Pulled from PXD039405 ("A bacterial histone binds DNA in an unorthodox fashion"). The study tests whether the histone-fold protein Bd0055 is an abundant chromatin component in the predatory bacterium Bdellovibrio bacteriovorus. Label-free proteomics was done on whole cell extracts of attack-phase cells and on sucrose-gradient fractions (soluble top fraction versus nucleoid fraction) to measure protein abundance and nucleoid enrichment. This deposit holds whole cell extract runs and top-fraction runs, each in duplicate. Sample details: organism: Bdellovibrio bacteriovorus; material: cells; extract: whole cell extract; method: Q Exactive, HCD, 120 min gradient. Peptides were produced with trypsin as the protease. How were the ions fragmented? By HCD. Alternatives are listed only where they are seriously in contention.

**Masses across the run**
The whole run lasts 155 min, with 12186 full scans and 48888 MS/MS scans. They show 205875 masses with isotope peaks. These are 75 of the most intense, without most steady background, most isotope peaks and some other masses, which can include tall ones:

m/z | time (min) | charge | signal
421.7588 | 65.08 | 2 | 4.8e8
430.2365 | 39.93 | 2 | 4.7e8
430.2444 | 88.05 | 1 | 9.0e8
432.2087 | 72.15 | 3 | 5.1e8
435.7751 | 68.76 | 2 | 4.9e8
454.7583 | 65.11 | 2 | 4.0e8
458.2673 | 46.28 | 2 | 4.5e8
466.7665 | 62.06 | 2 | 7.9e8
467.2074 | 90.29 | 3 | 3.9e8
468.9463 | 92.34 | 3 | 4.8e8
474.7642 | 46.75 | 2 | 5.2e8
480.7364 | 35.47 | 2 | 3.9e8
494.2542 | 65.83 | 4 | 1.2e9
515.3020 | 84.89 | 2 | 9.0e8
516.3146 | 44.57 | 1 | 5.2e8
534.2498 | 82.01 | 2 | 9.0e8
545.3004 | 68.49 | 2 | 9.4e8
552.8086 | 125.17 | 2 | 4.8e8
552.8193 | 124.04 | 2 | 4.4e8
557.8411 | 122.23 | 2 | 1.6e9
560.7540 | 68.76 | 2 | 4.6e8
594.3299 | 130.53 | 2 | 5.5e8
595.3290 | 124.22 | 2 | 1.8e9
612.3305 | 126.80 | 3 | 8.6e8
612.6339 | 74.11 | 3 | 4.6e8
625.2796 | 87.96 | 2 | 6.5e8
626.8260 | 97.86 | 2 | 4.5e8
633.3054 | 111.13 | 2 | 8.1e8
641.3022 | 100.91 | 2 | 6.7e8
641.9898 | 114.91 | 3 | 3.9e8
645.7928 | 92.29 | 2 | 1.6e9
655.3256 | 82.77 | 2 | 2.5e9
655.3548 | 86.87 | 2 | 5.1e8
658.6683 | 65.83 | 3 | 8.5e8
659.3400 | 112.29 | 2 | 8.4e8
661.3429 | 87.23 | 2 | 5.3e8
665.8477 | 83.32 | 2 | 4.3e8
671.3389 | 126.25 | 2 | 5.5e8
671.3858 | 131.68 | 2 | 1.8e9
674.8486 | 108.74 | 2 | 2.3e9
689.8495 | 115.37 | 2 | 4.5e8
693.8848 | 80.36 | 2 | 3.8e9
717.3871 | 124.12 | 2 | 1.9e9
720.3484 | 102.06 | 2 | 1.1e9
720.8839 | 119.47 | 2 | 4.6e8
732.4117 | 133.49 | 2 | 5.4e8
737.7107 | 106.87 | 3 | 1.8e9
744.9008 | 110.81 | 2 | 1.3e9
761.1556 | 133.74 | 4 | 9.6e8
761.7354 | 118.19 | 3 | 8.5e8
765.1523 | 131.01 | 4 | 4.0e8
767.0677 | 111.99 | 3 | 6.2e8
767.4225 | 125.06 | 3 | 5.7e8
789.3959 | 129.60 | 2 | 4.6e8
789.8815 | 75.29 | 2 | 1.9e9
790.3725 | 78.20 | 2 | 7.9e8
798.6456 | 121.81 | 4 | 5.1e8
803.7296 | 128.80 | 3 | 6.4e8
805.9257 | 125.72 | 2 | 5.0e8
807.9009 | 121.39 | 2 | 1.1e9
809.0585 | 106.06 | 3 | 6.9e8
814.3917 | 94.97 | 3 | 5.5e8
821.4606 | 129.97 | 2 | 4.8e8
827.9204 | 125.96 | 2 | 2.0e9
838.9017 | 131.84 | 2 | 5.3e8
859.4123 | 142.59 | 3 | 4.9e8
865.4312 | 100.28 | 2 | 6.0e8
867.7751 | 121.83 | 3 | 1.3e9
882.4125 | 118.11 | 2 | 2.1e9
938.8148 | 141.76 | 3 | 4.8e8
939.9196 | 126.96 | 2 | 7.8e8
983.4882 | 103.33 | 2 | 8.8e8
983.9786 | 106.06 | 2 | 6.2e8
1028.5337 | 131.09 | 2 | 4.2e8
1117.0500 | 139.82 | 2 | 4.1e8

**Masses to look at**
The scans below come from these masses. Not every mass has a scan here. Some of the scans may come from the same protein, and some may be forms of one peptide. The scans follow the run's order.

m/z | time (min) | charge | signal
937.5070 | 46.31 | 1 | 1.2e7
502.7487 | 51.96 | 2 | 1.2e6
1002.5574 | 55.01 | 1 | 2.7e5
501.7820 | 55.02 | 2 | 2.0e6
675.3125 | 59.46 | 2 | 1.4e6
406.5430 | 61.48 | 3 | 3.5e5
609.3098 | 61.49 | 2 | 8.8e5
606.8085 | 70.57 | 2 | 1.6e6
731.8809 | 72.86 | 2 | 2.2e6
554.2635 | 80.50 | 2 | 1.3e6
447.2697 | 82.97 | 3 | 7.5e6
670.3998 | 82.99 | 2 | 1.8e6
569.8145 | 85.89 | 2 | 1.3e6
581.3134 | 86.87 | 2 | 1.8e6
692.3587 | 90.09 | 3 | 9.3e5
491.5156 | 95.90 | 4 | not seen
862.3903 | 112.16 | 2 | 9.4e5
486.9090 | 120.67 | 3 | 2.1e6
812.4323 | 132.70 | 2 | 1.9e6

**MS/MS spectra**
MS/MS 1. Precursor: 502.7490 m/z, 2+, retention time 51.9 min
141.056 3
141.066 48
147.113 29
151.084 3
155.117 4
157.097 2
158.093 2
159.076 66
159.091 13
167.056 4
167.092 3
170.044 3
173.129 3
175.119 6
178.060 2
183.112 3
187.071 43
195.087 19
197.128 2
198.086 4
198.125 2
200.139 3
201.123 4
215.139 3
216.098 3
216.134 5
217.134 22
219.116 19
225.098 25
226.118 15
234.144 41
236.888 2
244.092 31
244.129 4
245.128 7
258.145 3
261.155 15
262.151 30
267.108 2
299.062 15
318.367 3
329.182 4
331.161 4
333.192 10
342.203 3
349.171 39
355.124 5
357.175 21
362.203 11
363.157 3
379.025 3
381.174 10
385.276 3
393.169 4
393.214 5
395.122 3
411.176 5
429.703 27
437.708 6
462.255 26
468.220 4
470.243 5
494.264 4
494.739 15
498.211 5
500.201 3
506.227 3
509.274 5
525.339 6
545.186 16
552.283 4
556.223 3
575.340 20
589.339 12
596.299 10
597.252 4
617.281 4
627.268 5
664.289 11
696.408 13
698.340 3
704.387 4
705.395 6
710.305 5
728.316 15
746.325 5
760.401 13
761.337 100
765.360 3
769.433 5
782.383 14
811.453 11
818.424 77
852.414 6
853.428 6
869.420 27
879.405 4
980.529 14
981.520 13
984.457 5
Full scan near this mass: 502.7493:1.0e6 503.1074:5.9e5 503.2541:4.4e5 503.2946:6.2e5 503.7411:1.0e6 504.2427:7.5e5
Assignments: 147.113 y1 | 159.076 a2 | 187.071 b2 | 216.098 a3 | 216.134 y2-18 | 234.144 y2 | 244.092 b3 | 331.161 y3-18 | 342.203 internal LID | 349.171 y3 | 357.175 internal GGEL | 462.255 y4 | 575.340 y5 | 704.387 y6 | 818.424 y8
Best match: GEGGELIDSK
Confidence in the match: confident, 99%
Protein: L-aspartate oxidase (nadB, Q6MIM7)

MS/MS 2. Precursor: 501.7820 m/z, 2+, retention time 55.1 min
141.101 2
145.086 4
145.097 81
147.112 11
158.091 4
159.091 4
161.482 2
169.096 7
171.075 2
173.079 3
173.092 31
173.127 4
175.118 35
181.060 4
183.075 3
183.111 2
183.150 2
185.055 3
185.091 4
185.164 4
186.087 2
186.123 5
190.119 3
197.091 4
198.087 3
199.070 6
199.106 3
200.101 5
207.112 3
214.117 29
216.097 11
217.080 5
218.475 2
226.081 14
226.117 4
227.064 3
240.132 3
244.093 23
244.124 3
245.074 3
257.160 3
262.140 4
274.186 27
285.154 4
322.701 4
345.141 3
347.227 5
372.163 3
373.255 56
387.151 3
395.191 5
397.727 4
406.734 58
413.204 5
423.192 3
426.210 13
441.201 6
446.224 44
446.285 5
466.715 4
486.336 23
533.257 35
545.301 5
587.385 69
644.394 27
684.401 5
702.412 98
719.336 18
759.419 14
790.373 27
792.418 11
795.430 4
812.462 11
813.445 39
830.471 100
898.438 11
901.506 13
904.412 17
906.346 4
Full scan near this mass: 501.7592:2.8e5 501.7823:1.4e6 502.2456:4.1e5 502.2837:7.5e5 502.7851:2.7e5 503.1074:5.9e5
Assignments: 145.097 a2 | 158.091 y1-17 | 173.092 b2 | 175.118 y1 | 199.070 internal DT-18 | 200.101 internal AQ | 216.097 internal QD-28 | 217.080 internal DT | 244.093 internal QD | 257.160 y2-17 | 274.186 y2 | 345.141 internal QDT | 373.255 y3 | 406.734 y7-18^2+ | 486.336 y4 | 587.385 y5 | 684.401 y6-18 | 702.412 y6 | 812.462 y7-18 | 813.445 y7-17 | 830.471 y7 | 901.506 y8
Best match: TAQDTIVVR
Confidence in the match: confident, 99%
Protein: L-aspartate oxidase (nadB, Q6MIM7)

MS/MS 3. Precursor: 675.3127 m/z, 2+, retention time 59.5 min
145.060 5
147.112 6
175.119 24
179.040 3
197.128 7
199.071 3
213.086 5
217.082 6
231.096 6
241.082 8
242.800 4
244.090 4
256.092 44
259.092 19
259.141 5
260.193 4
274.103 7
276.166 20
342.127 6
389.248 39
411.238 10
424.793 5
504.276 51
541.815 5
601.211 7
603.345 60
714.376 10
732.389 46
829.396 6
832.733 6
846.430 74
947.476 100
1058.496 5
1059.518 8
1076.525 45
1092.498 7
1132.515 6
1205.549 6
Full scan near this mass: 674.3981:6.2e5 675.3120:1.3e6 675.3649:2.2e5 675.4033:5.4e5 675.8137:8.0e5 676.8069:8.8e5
Assignments: 145.060 b2 | 175.119 y1 | 199.071 internal SE-18 | 213.086 internal ET-18 | 217.082 internal SE | 231.096 internal ET | 241.082 internal EE-18 | 256.092 b3-18 | 259.092 internal EE | 259.141 y2-17 | 274.103 b3 | 276.166 y2 | 389.248 y3 | 504.276 y4 | 601.211 b6-17 | 603.345 y5 | 714.376 y6-18 | 732.389 y6 | 829.396 y7-17 | 846.430 y7 | 947.476 y8 | 1076.525 y9
Best match: GSEETNEVDLTR
Confidence in the match: confident, 99%
Protein: L-aspartate oxidase (nadB, Q6MIM7)

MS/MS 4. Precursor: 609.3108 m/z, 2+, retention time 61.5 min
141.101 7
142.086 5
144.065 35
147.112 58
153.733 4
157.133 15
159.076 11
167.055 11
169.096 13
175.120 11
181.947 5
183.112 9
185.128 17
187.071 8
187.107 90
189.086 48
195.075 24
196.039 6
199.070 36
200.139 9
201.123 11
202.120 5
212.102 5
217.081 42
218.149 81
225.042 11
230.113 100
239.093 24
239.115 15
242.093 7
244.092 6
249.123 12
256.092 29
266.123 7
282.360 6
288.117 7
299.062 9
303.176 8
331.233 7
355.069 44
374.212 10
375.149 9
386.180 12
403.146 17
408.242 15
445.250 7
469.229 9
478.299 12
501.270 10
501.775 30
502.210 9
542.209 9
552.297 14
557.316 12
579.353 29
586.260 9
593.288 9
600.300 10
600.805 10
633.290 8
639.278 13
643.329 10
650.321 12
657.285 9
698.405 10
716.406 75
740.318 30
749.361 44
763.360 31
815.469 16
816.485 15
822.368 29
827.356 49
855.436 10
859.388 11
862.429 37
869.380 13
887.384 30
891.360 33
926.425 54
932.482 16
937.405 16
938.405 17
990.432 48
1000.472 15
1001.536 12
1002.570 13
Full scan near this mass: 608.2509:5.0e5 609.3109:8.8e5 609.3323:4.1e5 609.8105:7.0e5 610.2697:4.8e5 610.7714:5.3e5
Assignments: 147.112 y1 | 189.086 a2 | 199.070 b2-18 | 200.139 y2-18 | 201.123 y2-17 | 217.081 b2 | 218.149 y2 | 256.092 b3-18 | 288.117 internal TGE | 331.233 y3 | 375.149 a4 | 386.180 internal HTF | 403.146 b4 | 408.242 y7^2+ | 478.299 y4 | 501.270 y9^2+ | 502.210 b5 | 579.353 y5 | 600.300 parent-18^2+ | 600.805 parent-17^2+ | 639.278 b6 | 698.405 y6-18 | 716.406 y6 | 740.318 b7 | 815.469 y7 | 859.388 a8 | 869.380 b8-18 | 887.384 b8 | 1000.472 b9 | 1001.536 y9
Best match: DTGEVHTFIAK
Confidence in the match: confident, 99%
Protein: L-aspartate oxidase (nadB, Q6MIM7)

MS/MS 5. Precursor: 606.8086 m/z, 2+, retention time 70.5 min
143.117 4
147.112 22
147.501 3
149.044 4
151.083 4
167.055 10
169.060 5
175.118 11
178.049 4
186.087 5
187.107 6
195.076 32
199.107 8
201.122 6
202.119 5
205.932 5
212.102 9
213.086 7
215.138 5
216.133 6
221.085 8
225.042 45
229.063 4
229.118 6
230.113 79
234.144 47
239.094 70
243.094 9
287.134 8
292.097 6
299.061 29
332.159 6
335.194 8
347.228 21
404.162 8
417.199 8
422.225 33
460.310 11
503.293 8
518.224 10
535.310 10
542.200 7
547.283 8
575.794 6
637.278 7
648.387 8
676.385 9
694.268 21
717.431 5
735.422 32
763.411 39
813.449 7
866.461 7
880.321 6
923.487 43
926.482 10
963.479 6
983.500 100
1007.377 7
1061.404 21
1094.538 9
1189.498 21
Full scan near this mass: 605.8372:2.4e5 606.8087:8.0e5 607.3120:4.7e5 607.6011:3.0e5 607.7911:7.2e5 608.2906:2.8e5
Assignments: 147.112 y1 | 186.087 internal QG | 201.122 internal IS | 202.119 a2 | 212.102 b2-18 | 213.086 b2-17 | 216.133 y2-18 | 229.118 internal DL | 230.113 b2 | 234.144 y2 | 287.134 b3 | 347.228 y3 | 417.199 internal STDL | 460.310 y4 | 547.283 y10-18^2+ | 676.385 y6 | 763.411 y7 | 926.482 y8 | 983.500 y9 | 1094.538 y10-17
Best match: TQGYSTDLISK
Confidence in the match: confident, 99%
Protein: IPT/TIG domain-containing protein (Bd2639, Q6MJX7)
Further peaks fit a co-eluting peptide: SGM[Oxidation]GMSIISTSK, charge 2, m/z 607.79; its peaks: 292.097 b3 | 335.194 y3 | 422.225 y4 | 535.310 y5 | 648.387 y6 | 735.422 y7 | 866.461 y8 | 923.487 y9

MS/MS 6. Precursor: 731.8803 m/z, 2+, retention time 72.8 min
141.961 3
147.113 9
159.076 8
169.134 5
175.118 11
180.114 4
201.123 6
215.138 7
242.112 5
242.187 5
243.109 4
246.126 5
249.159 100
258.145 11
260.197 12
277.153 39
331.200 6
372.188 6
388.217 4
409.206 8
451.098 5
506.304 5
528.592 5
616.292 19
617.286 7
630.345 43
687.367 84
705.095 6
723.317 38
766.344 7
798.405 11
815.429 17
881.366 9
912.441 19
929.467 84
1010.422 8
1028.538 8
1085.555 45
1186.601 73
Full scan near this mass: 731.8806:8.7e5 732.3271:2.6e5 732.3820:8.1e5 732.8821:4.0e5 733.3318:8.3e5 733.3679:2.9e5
Assignments: 147.113 y1 | 159.076 internal TG | 215.138 internal LT | 242.112 internal GPS | 242.187 y2-18 | 243.109 internal NQ | 249.159 a2 | 258.145 internal TGV | 260.197 y2 | 277.153 b2 | 372.188 internal TGVN | 630.345 y6 | 687.367 y7 | 798.405 y8-17 | 815.429 y8 | 929.467 y9 | 1028.538 y10 | 1085.555 y11 | 1186.601 y12
Best match: YLTGVNQGPSGELK
Confidence in the match: confident, 99%
Protein: IPT/TIG domain-containing protein (Bd2639, Q6MJX7)

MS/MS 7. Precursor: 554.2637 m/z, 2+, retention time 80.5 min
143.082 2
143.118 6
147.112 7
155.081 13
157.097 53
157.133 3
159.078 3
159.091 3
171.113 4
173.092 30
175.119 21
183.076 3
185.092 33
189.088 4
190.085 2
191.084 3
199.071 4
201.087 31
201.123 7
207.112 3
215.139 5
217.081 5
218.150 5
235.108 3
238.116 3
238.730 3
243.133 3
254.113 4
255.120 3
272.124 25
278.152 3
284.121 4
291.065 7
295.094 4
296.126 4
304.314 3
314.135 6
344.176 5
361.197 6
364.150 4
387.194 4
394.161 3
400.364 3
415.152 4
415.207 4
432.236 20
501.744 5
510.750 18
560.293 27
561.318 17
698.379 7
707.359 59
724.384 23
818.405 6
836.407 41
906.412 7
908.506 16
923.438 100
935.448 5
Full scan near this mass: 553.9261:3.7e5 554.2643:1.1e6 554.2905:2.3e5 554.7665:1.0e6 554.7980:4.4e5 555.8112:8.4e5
Assignments: 157.097 a2 | 159.091 imm W | 175.119 y1 | 185.092 b2 | 189.088 internal SE-28 | 199.071 internal SE-18 | 217.081 internal SE | 254.113 b3-18 | 272.124 b3 | 296.126 internal PSE-18 | 314.135 internal PSE | 361.197 y2 | 364.150 internal SEF | 415.207 y3-17 | 432.236 y3 | 501.744 y8-18^2+ | 510.750 y8^2+ | 560.293 y4 | 707.359 y5 | 836.407 y6 | 906.412 y7-17 | 923.438 y7
Best match: SPSEFQAWR
Confidence in the match: confident, 99%
Protein: Pantothenate synthetase (panC, Q6MHI2)

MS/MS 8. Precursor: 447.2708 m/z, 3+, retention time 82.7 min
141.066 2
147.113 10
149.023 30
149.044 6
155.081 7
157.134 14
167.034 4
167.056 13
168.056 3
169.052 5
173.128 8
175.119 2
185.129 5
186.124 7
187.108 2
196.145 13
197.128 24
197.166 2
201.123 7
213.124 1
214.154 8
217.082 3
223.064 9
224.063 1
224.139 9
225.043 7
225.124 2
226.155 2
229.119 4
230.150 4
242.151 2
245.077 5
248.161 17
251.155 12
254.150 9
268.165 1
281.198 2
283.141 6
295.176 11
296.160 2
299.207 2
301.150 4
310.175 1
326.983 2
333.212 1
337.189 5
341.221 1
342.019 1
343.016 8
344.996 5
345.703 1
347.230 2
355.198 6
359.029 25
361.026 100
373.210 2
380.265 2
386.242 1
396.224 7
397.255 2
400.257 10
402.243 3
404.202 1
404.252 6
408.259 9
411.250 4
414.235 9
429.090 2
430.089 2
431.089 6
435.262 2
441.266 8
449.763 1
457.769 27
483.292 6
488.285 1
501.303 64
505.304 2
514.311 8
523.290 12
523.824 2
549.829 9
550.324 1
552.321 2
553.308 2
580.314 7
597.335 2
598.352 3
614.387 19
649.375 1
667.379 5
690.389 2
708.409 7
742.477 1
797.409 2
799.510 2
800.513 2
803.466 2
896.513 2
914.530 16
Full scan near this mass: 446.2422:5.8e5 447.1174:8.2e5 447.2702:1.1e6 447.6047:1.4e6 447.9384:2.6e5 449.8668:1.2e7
Assignments: 147.113 y1 | 155.081 internal PG | 157.134 internal LA-28 | 173.128 internal VT-28 | 185.129 internal LA | 186.124 internal GK | 201.123 internal VT | 214.154 a2 | 224.139 b2-18 | 225.124 b2-17 | 229.119 internal LD | 230.150 y2-18 | 242.151 b2 | 248.161 y2 | 251.155 y5^2+ | 254.150 internal PGV | 268.165 internal LPG | 295.176 b3-18 | 296.160 b3-17 | 299.207 internal GKL | 301.150 internal DGK | 347.230 y3 | 355.198 b7-17^2+ | 386.242 y4-18 | 400.257 y8^2+ | 404.252 y4 | 408.259 b4-18 | 411.250 b8-18^2+ | 414.235 internal LDGK | 441.266 parent-18^3+ | 457.769 y9^2+ | 483.292 y5-18 | 488.285 b10-18^2+ | 501.303 y5 | 505.304 y10-18^2+ | 514.311 y10^2+ | 523.290 b5-18 | 549.829 y11^2+ | 580.314 b6-18 | 614.387 y6 | 708.409 b7-18 | 742.477 y7 | 799.510 y8 | 896.513 y9-18 | 914.530 y9
Best match: QLALDGKLPGVTK
Confidence in the match: confident, 99%
Protein: Small ribosomal subunit protein uS14 (rpsN, A0A1Z3N631)

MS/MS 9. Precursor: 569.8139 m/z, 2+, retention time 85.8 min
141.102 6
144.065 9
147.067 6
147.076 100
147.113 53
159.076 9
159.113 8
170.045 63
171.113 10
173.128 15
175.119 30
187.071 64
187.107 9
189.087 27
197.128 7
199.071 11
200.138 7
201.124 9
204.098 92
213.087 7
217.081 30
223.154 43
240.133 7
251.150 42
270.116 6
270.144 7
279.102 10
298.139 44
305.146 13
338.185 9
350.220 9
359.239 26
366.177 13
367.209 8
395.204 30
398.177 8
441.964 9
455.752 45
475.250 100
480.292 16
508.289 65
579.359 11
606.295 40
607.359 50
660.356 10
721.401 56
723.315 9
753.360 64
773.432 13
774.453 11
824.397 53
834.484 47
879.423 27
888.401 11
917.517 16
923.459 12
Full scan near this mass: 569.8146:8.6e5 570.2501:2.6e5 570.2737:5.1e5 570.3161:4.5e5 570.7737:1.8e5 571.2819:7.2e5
Assignments: 147.076 y1 | 159.076 b2 | 187.071 y2-17 | 204.098 y2 | 240.133 b3-18 | 305.146 y3 | 338.185 internal TVH | 350.220 internal VHL | 367.209 a4 | 395.204 b4 | 480.292 a5 | 508.289 b5 | 579.359 a6 | 607.359 b6 | 721.401 b7 | 834.484 b8 | 917.517 b9-18
Best match: GTVHLVNLTGQ
Confidence in the match: confident, 99%
Protein: IPT/TIG domain-containing protein (Bd2639, Q6MJX7)

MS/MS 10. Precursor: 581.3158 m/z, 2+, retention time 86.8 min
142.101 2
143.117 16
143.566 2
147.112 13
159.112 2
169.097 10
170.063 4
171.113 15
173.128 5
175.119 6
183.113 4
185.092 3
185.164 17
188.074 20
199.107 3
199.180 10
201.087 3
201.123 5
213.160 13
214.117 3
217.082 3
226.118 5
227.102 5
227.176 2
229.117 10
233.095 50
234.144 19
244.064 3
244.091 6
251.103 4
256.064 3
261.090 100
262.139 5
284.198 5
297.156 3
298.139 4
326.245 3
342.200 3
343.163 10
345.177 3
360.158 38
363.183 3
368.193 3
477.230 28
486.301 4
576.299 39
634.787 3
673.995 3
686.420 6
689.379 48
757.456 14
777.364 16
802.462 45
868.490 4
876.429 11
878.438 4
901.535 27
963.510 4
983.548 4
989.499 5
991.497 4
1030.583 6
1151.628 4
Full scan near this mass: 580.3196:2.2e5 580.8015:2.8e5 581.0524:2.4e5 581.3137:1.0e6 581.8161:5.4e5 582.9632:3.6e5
Assignments: 147.112 y1 | 185.164 internal VL-28 | 199.180 internal LI-28 | 201.123 internal EV-28 | 213.160 internal VL | 214.117 internal VN | 217.082 internal ES | 227.176 internal LI | 229.117 internal EV | 233.095 a2 | 234.144 y2 | 244.091 internal NE | 261.090 b2 | 326.245 internal VLI | 342.200 internal EVL | 343.163 internal VNE | 345.177 y3-18 | 360.158 b3 | 363.183 y3 | 477.230 y4 | 576.299 y5 | 689.379 y6 | 802.462 y7 | 901.535 y8 | 1030.583 y9
Best match: MEVLIVNESK
Confidence in the match: confident, 99%
Protein: Endoribonuclease YbeY (ybeY, Q6MMY3)

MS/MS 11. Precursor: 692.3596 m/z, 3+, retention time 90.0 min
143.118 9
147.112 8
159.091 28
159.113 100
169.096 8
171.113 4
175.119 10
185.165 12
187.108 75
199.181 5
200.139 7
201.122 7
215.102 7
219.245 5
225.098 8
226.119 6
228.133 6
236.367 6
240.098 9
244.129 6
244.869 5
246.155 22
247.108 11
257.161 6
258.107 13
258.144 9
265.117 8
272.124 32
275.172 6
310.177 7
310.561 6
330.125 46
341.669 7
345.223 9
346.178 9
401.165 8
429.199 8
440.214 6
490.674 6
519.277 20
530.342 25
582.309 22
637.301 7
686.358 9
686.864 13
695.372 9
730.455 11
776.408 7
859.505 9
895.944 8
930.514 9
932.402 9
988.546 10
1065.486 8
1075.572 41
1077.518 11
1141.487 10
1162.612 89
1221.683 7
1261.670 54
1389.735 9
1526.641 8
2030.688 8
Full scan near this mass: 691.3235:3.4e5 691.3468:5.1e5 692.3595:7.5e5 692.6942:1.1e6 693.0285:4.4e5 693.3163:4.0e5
Assignments: -
Best match: no confident match

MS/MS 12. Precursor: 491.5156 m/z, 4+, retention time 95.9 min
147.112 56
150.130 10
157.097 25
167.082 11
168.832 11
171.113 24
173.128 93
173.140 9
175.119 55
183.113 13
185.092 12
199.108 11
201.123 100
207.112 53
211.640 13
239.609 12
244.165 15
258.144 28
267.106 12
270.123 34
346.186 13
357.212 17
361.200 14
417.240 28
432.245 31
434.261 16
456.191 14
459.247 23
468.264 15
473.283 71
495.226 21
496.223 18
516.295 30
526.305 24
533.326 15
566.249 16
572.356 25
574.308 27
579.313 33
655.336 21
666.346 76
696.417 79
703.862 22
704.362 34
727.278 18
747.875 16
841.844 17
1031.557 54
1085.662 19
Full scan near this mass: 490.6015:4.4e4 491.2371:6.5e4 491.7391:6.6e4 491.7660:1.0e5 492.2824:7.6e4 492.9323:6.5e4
Assignments: 157.097 internal VG | 167.082 internal SP-18 | 171.113 internal GL | 173.128 a2 | 175.119 y1 | 183.113 b2-18 | 185.092 internal SP | 199.108 internal PT | 201.123 b2 | 207.112 y3^2+ | 258.144 internal TVG | 357.212 b4 | 417.240 y7^2+ | 459.247 y8-17^2+ | 516.295 y9^2+ | 526.305 y4 | 655.336 y11^2+ | 696.417 y6 | 703.862 y12^2+ | 704.362 y12^2+ M+1 | 1031.557 y9
Best match: VTVGLSPYDPTHGLITHR
Confidence in the match: confident, 99%
Protein: Translation initiation factor IF-1 (infA, Q6MQY1)

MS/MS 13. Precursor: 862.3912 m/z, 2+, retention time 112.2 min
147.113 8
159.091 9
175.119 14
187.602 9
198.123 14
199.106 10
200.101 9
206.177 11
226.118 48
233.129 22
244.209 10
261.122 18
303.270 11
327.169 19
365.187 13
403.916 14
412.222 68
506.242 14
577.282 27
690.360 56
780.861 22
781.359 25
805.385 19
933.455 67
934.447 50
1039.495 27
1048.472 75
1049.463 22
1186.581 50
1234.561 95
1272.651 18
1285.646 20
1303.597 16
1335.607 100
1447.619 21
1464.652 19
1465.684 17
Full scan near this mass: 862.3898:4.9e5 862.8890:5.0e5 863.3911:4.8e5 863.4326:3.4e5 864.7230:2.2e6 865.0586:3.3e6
Assignments: 159.091 imm W | 175.119 y1 | 198.123 internal PQ-28 | 226.118 internal PQ | 233.129 a2 | 261.122 b2 | 327.169 internal PQT | 506.242 y4 | 577.282 y5 | 690.360 y6 | 780.861 y13^2+ | 781.359 y13^2+ M+1 | 805.385 y7 | 933.455 y8 | 1048.472 y9 | 1234.561 y10 | 1335.607 y11
Best match: YPQTWDQDLAMAER
Confidence in the match: confident, 99%
Protein: Pantothenate synthetase (panC, Q6MHI2)

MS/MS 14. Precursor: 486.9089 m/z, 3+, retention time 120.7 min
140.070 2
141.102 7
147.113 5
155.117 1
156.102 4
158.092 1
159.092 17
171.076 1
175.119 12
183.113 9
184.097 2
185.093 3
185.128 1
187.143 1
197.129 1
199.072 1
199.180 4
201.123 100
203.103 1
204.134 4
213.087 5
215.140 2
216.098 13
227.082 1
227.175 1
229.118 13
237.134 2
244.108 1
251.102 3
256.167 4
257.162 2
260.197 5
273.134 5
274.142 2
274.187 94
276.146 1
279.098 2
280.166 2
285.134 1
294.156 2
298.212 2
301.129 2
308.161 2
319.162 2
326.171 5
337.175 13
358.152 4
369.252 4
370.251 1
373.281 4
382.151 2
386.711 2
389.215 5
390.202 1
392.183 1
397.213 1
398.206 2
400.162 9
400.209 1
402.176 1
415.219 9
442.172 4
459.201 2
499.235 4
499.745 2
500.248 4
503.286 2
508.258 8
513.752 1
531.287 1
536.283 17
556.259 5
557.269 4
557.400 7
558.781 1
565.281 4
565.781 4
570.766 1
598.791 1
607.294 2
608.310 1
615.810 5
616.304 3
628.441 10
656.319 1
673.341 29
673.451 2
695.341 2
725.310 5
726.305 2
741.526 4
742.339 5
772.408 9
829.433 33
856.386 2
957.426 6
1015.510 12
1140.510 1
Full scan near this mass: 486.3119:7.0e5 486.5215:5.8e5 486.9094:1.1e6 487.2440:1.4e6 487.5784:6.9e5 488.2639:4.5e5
Assignments: 158.092 y1-17 | 159.092 imm W | 175.119 y1 | 187.143 internal LT-28 | 197.129 internal LT-18 | 201.123 a2 | 215.140 internal LT | 216.098 internal TN | 229.118 b2 | 237.134 internal VH | 244.108 internal WG | 257.162 y2-17 | 273.134 internal NW-28 | 274.187 y2 | 285.134 internal HF | 294.156 internal GVH | 301.129 internal NW | 337.175 y5^2+ | 358.152 internal NWG | 386.711 y6^2+ | 389.215 y3 | 400.162 internal HFD | 402.176 internal TNW | 415.219 y7^2+ | 459.201 internal TNWG | 499.745 y8-17^2+ | 508.258 y8^2+ | 536.283 y4 | 565.281 y9^2+ | 565.781 y9^2+ M+1 | 607.294 y10-17^2+ | 615.810 y10^2+ | 656.319 y5-17 | 673.341 y5 | 772.408 y6 | 829.433 y7 | 1015.510 y8
Best match: DLTNWGVHFDVR
Confidence in the match: confident, 99%
Protein: L-aspartate oxidase (nadB, Q6MIM7)

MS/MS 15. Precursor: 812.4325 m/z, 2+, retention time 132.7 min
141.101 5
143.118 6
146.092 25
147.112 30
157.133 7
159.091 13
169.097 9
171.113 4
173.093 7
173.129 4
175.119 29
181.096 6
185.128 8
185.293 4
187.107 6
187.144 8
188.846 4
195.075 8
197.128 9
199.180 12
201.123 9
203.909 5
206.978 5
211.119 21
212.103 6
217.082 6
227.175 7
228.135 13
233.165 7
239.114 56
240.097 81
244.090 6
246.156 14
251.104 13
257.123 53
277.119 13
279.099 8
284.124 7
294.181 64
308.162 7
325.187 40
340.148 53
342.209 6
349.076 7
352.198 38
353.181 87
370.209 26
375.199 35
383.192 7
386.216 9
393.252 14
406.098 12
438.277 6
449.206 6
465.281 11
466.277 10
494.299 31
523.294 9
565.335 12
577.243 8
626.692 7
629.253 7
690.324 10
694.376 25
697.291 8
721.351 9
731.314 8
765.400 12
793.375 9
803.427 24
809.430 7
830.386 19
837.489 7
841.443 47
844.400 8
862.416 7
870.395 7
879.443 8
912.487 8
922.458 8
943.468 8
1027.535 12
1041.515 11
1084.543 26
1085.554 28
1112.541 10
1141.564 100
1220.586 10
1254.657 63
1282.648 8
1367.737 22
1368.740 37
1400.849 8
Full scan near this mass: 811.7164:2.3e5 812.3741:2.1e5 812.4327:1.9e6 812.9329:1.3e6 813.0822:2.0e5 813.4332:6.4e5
Assignments: 143.118 internal LG-28 | 147.112 y1 | 159.091 imm W | 171.113 internal LG | 173.093 internal AT | 173.129 internal TV-28 | 199.180 internal IL-28 | 201.123 internal TV | 227.175 internal IL | 228.135 internal LGG | 239.114 b2-18 | 240.097 b2-17 | 257.123 b2 | 277.119 internal FE | 294.181 y2 | 342.209 a3 | 352.198 b3-18 | 353.181 b3-17 | 370.209 b3 | 393.252 y3 | 449.206 internal FEAT | 465.281 b4-18 | 494.299 y4 | 523.294 b5-17 | 565.335 y5 | 694.376 y6 | 765.400 b7-18 | 803.427 parent-18^2+ | 841.443 y7 | 912.487 b8-18 | 1027.535 y8 | 1041.515 b9-18 | 1084.543 y9 | 1085.554 y9 M+1 | 1112.541 b10-18 | 1141.564 y10 | 1254.657 y11 | 1367.737 y12 | 1368.740 y12 M+1
Best match: QQILGGWFEATVFK
Confidence in the match: confident, 99%
Protein: IPT/TIG domain-containing protein (Bd2639, Q6MJX7)

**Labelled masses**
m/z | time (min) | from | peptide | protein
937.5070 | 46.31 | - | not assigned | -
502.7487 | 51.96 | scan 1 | GEGGELIDSK | nadB
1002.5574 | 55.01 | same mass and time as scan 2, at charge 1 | TAQDTIVVR | nadB
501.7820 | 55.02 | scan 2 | TAQDTIVVR | nadB
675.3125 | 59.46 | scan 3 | GSEETNEVDLTR | nadB
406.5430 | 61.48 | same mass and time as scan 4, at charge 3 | DTGEVHTFIAK | nadB
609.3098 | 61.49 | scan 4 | DTGEVHTFIAK | nadB
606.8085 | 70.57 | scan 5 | TQGYSTDLISK | IPT/TIG domain-containing protein (Q6MJX7)
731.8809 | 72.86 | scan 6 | YLTGVNQGPSGELK | IPT/TIG domain-containing protein (Q6MJX7)
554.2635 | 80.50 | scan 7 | SPSEFQAWR | panC
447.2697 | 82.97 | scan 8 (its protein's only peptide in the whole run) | QLALDGKLPGVTK | rpsN (rests on one peptide)
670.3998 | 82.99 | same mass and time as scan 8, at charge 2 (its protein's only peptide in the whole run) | QLALDGKLPGVTK | rpsN (rests on one peptide)
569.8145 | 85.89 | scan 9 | GTVHLVNLTGQ | IPT/TIG domain-containing protein (Q6MJX7)
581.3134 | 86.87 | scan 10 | MEVLIVNESK | ybeY
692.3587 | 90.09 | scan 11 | not assigned | -
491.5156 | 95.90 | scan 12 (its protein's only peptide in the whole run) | VTVGLSPYDPTHGLITHR | infA (rests on one peptide)
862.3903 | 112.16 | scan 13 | YPQTWDQDLAMAER | panC
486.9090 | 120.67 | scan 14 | DLTNWGVHFDVR | nadB
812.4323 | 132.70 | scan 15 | QQILGGWFEATVFK | IPT/TIG domain-containing protein (Q6MJX7)

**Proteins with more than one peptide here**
- Scans 1, 2, 3, 4 and 14: 5 peptides of L-aspartate oxidase (nadB, Q6MIM7). These scans cover residues 93-104, 107-118, 188-198, 264-273 and 526-534 of its 537 residues.
- Scans 5, 6, 9 and 15: 4 peptides of IPT/TIG domain-containing protein (Bd2639, Q6MJX7). These scans cover residues 151-164, 180-193, 847-857 and 933-943 of its 943 residues.
- Scans 7 and 13: 2 peptides of Pantothenate synthetase (panC, Q6MHI2). These scans cover residues 7-15 and 69-82 of its 251 residues.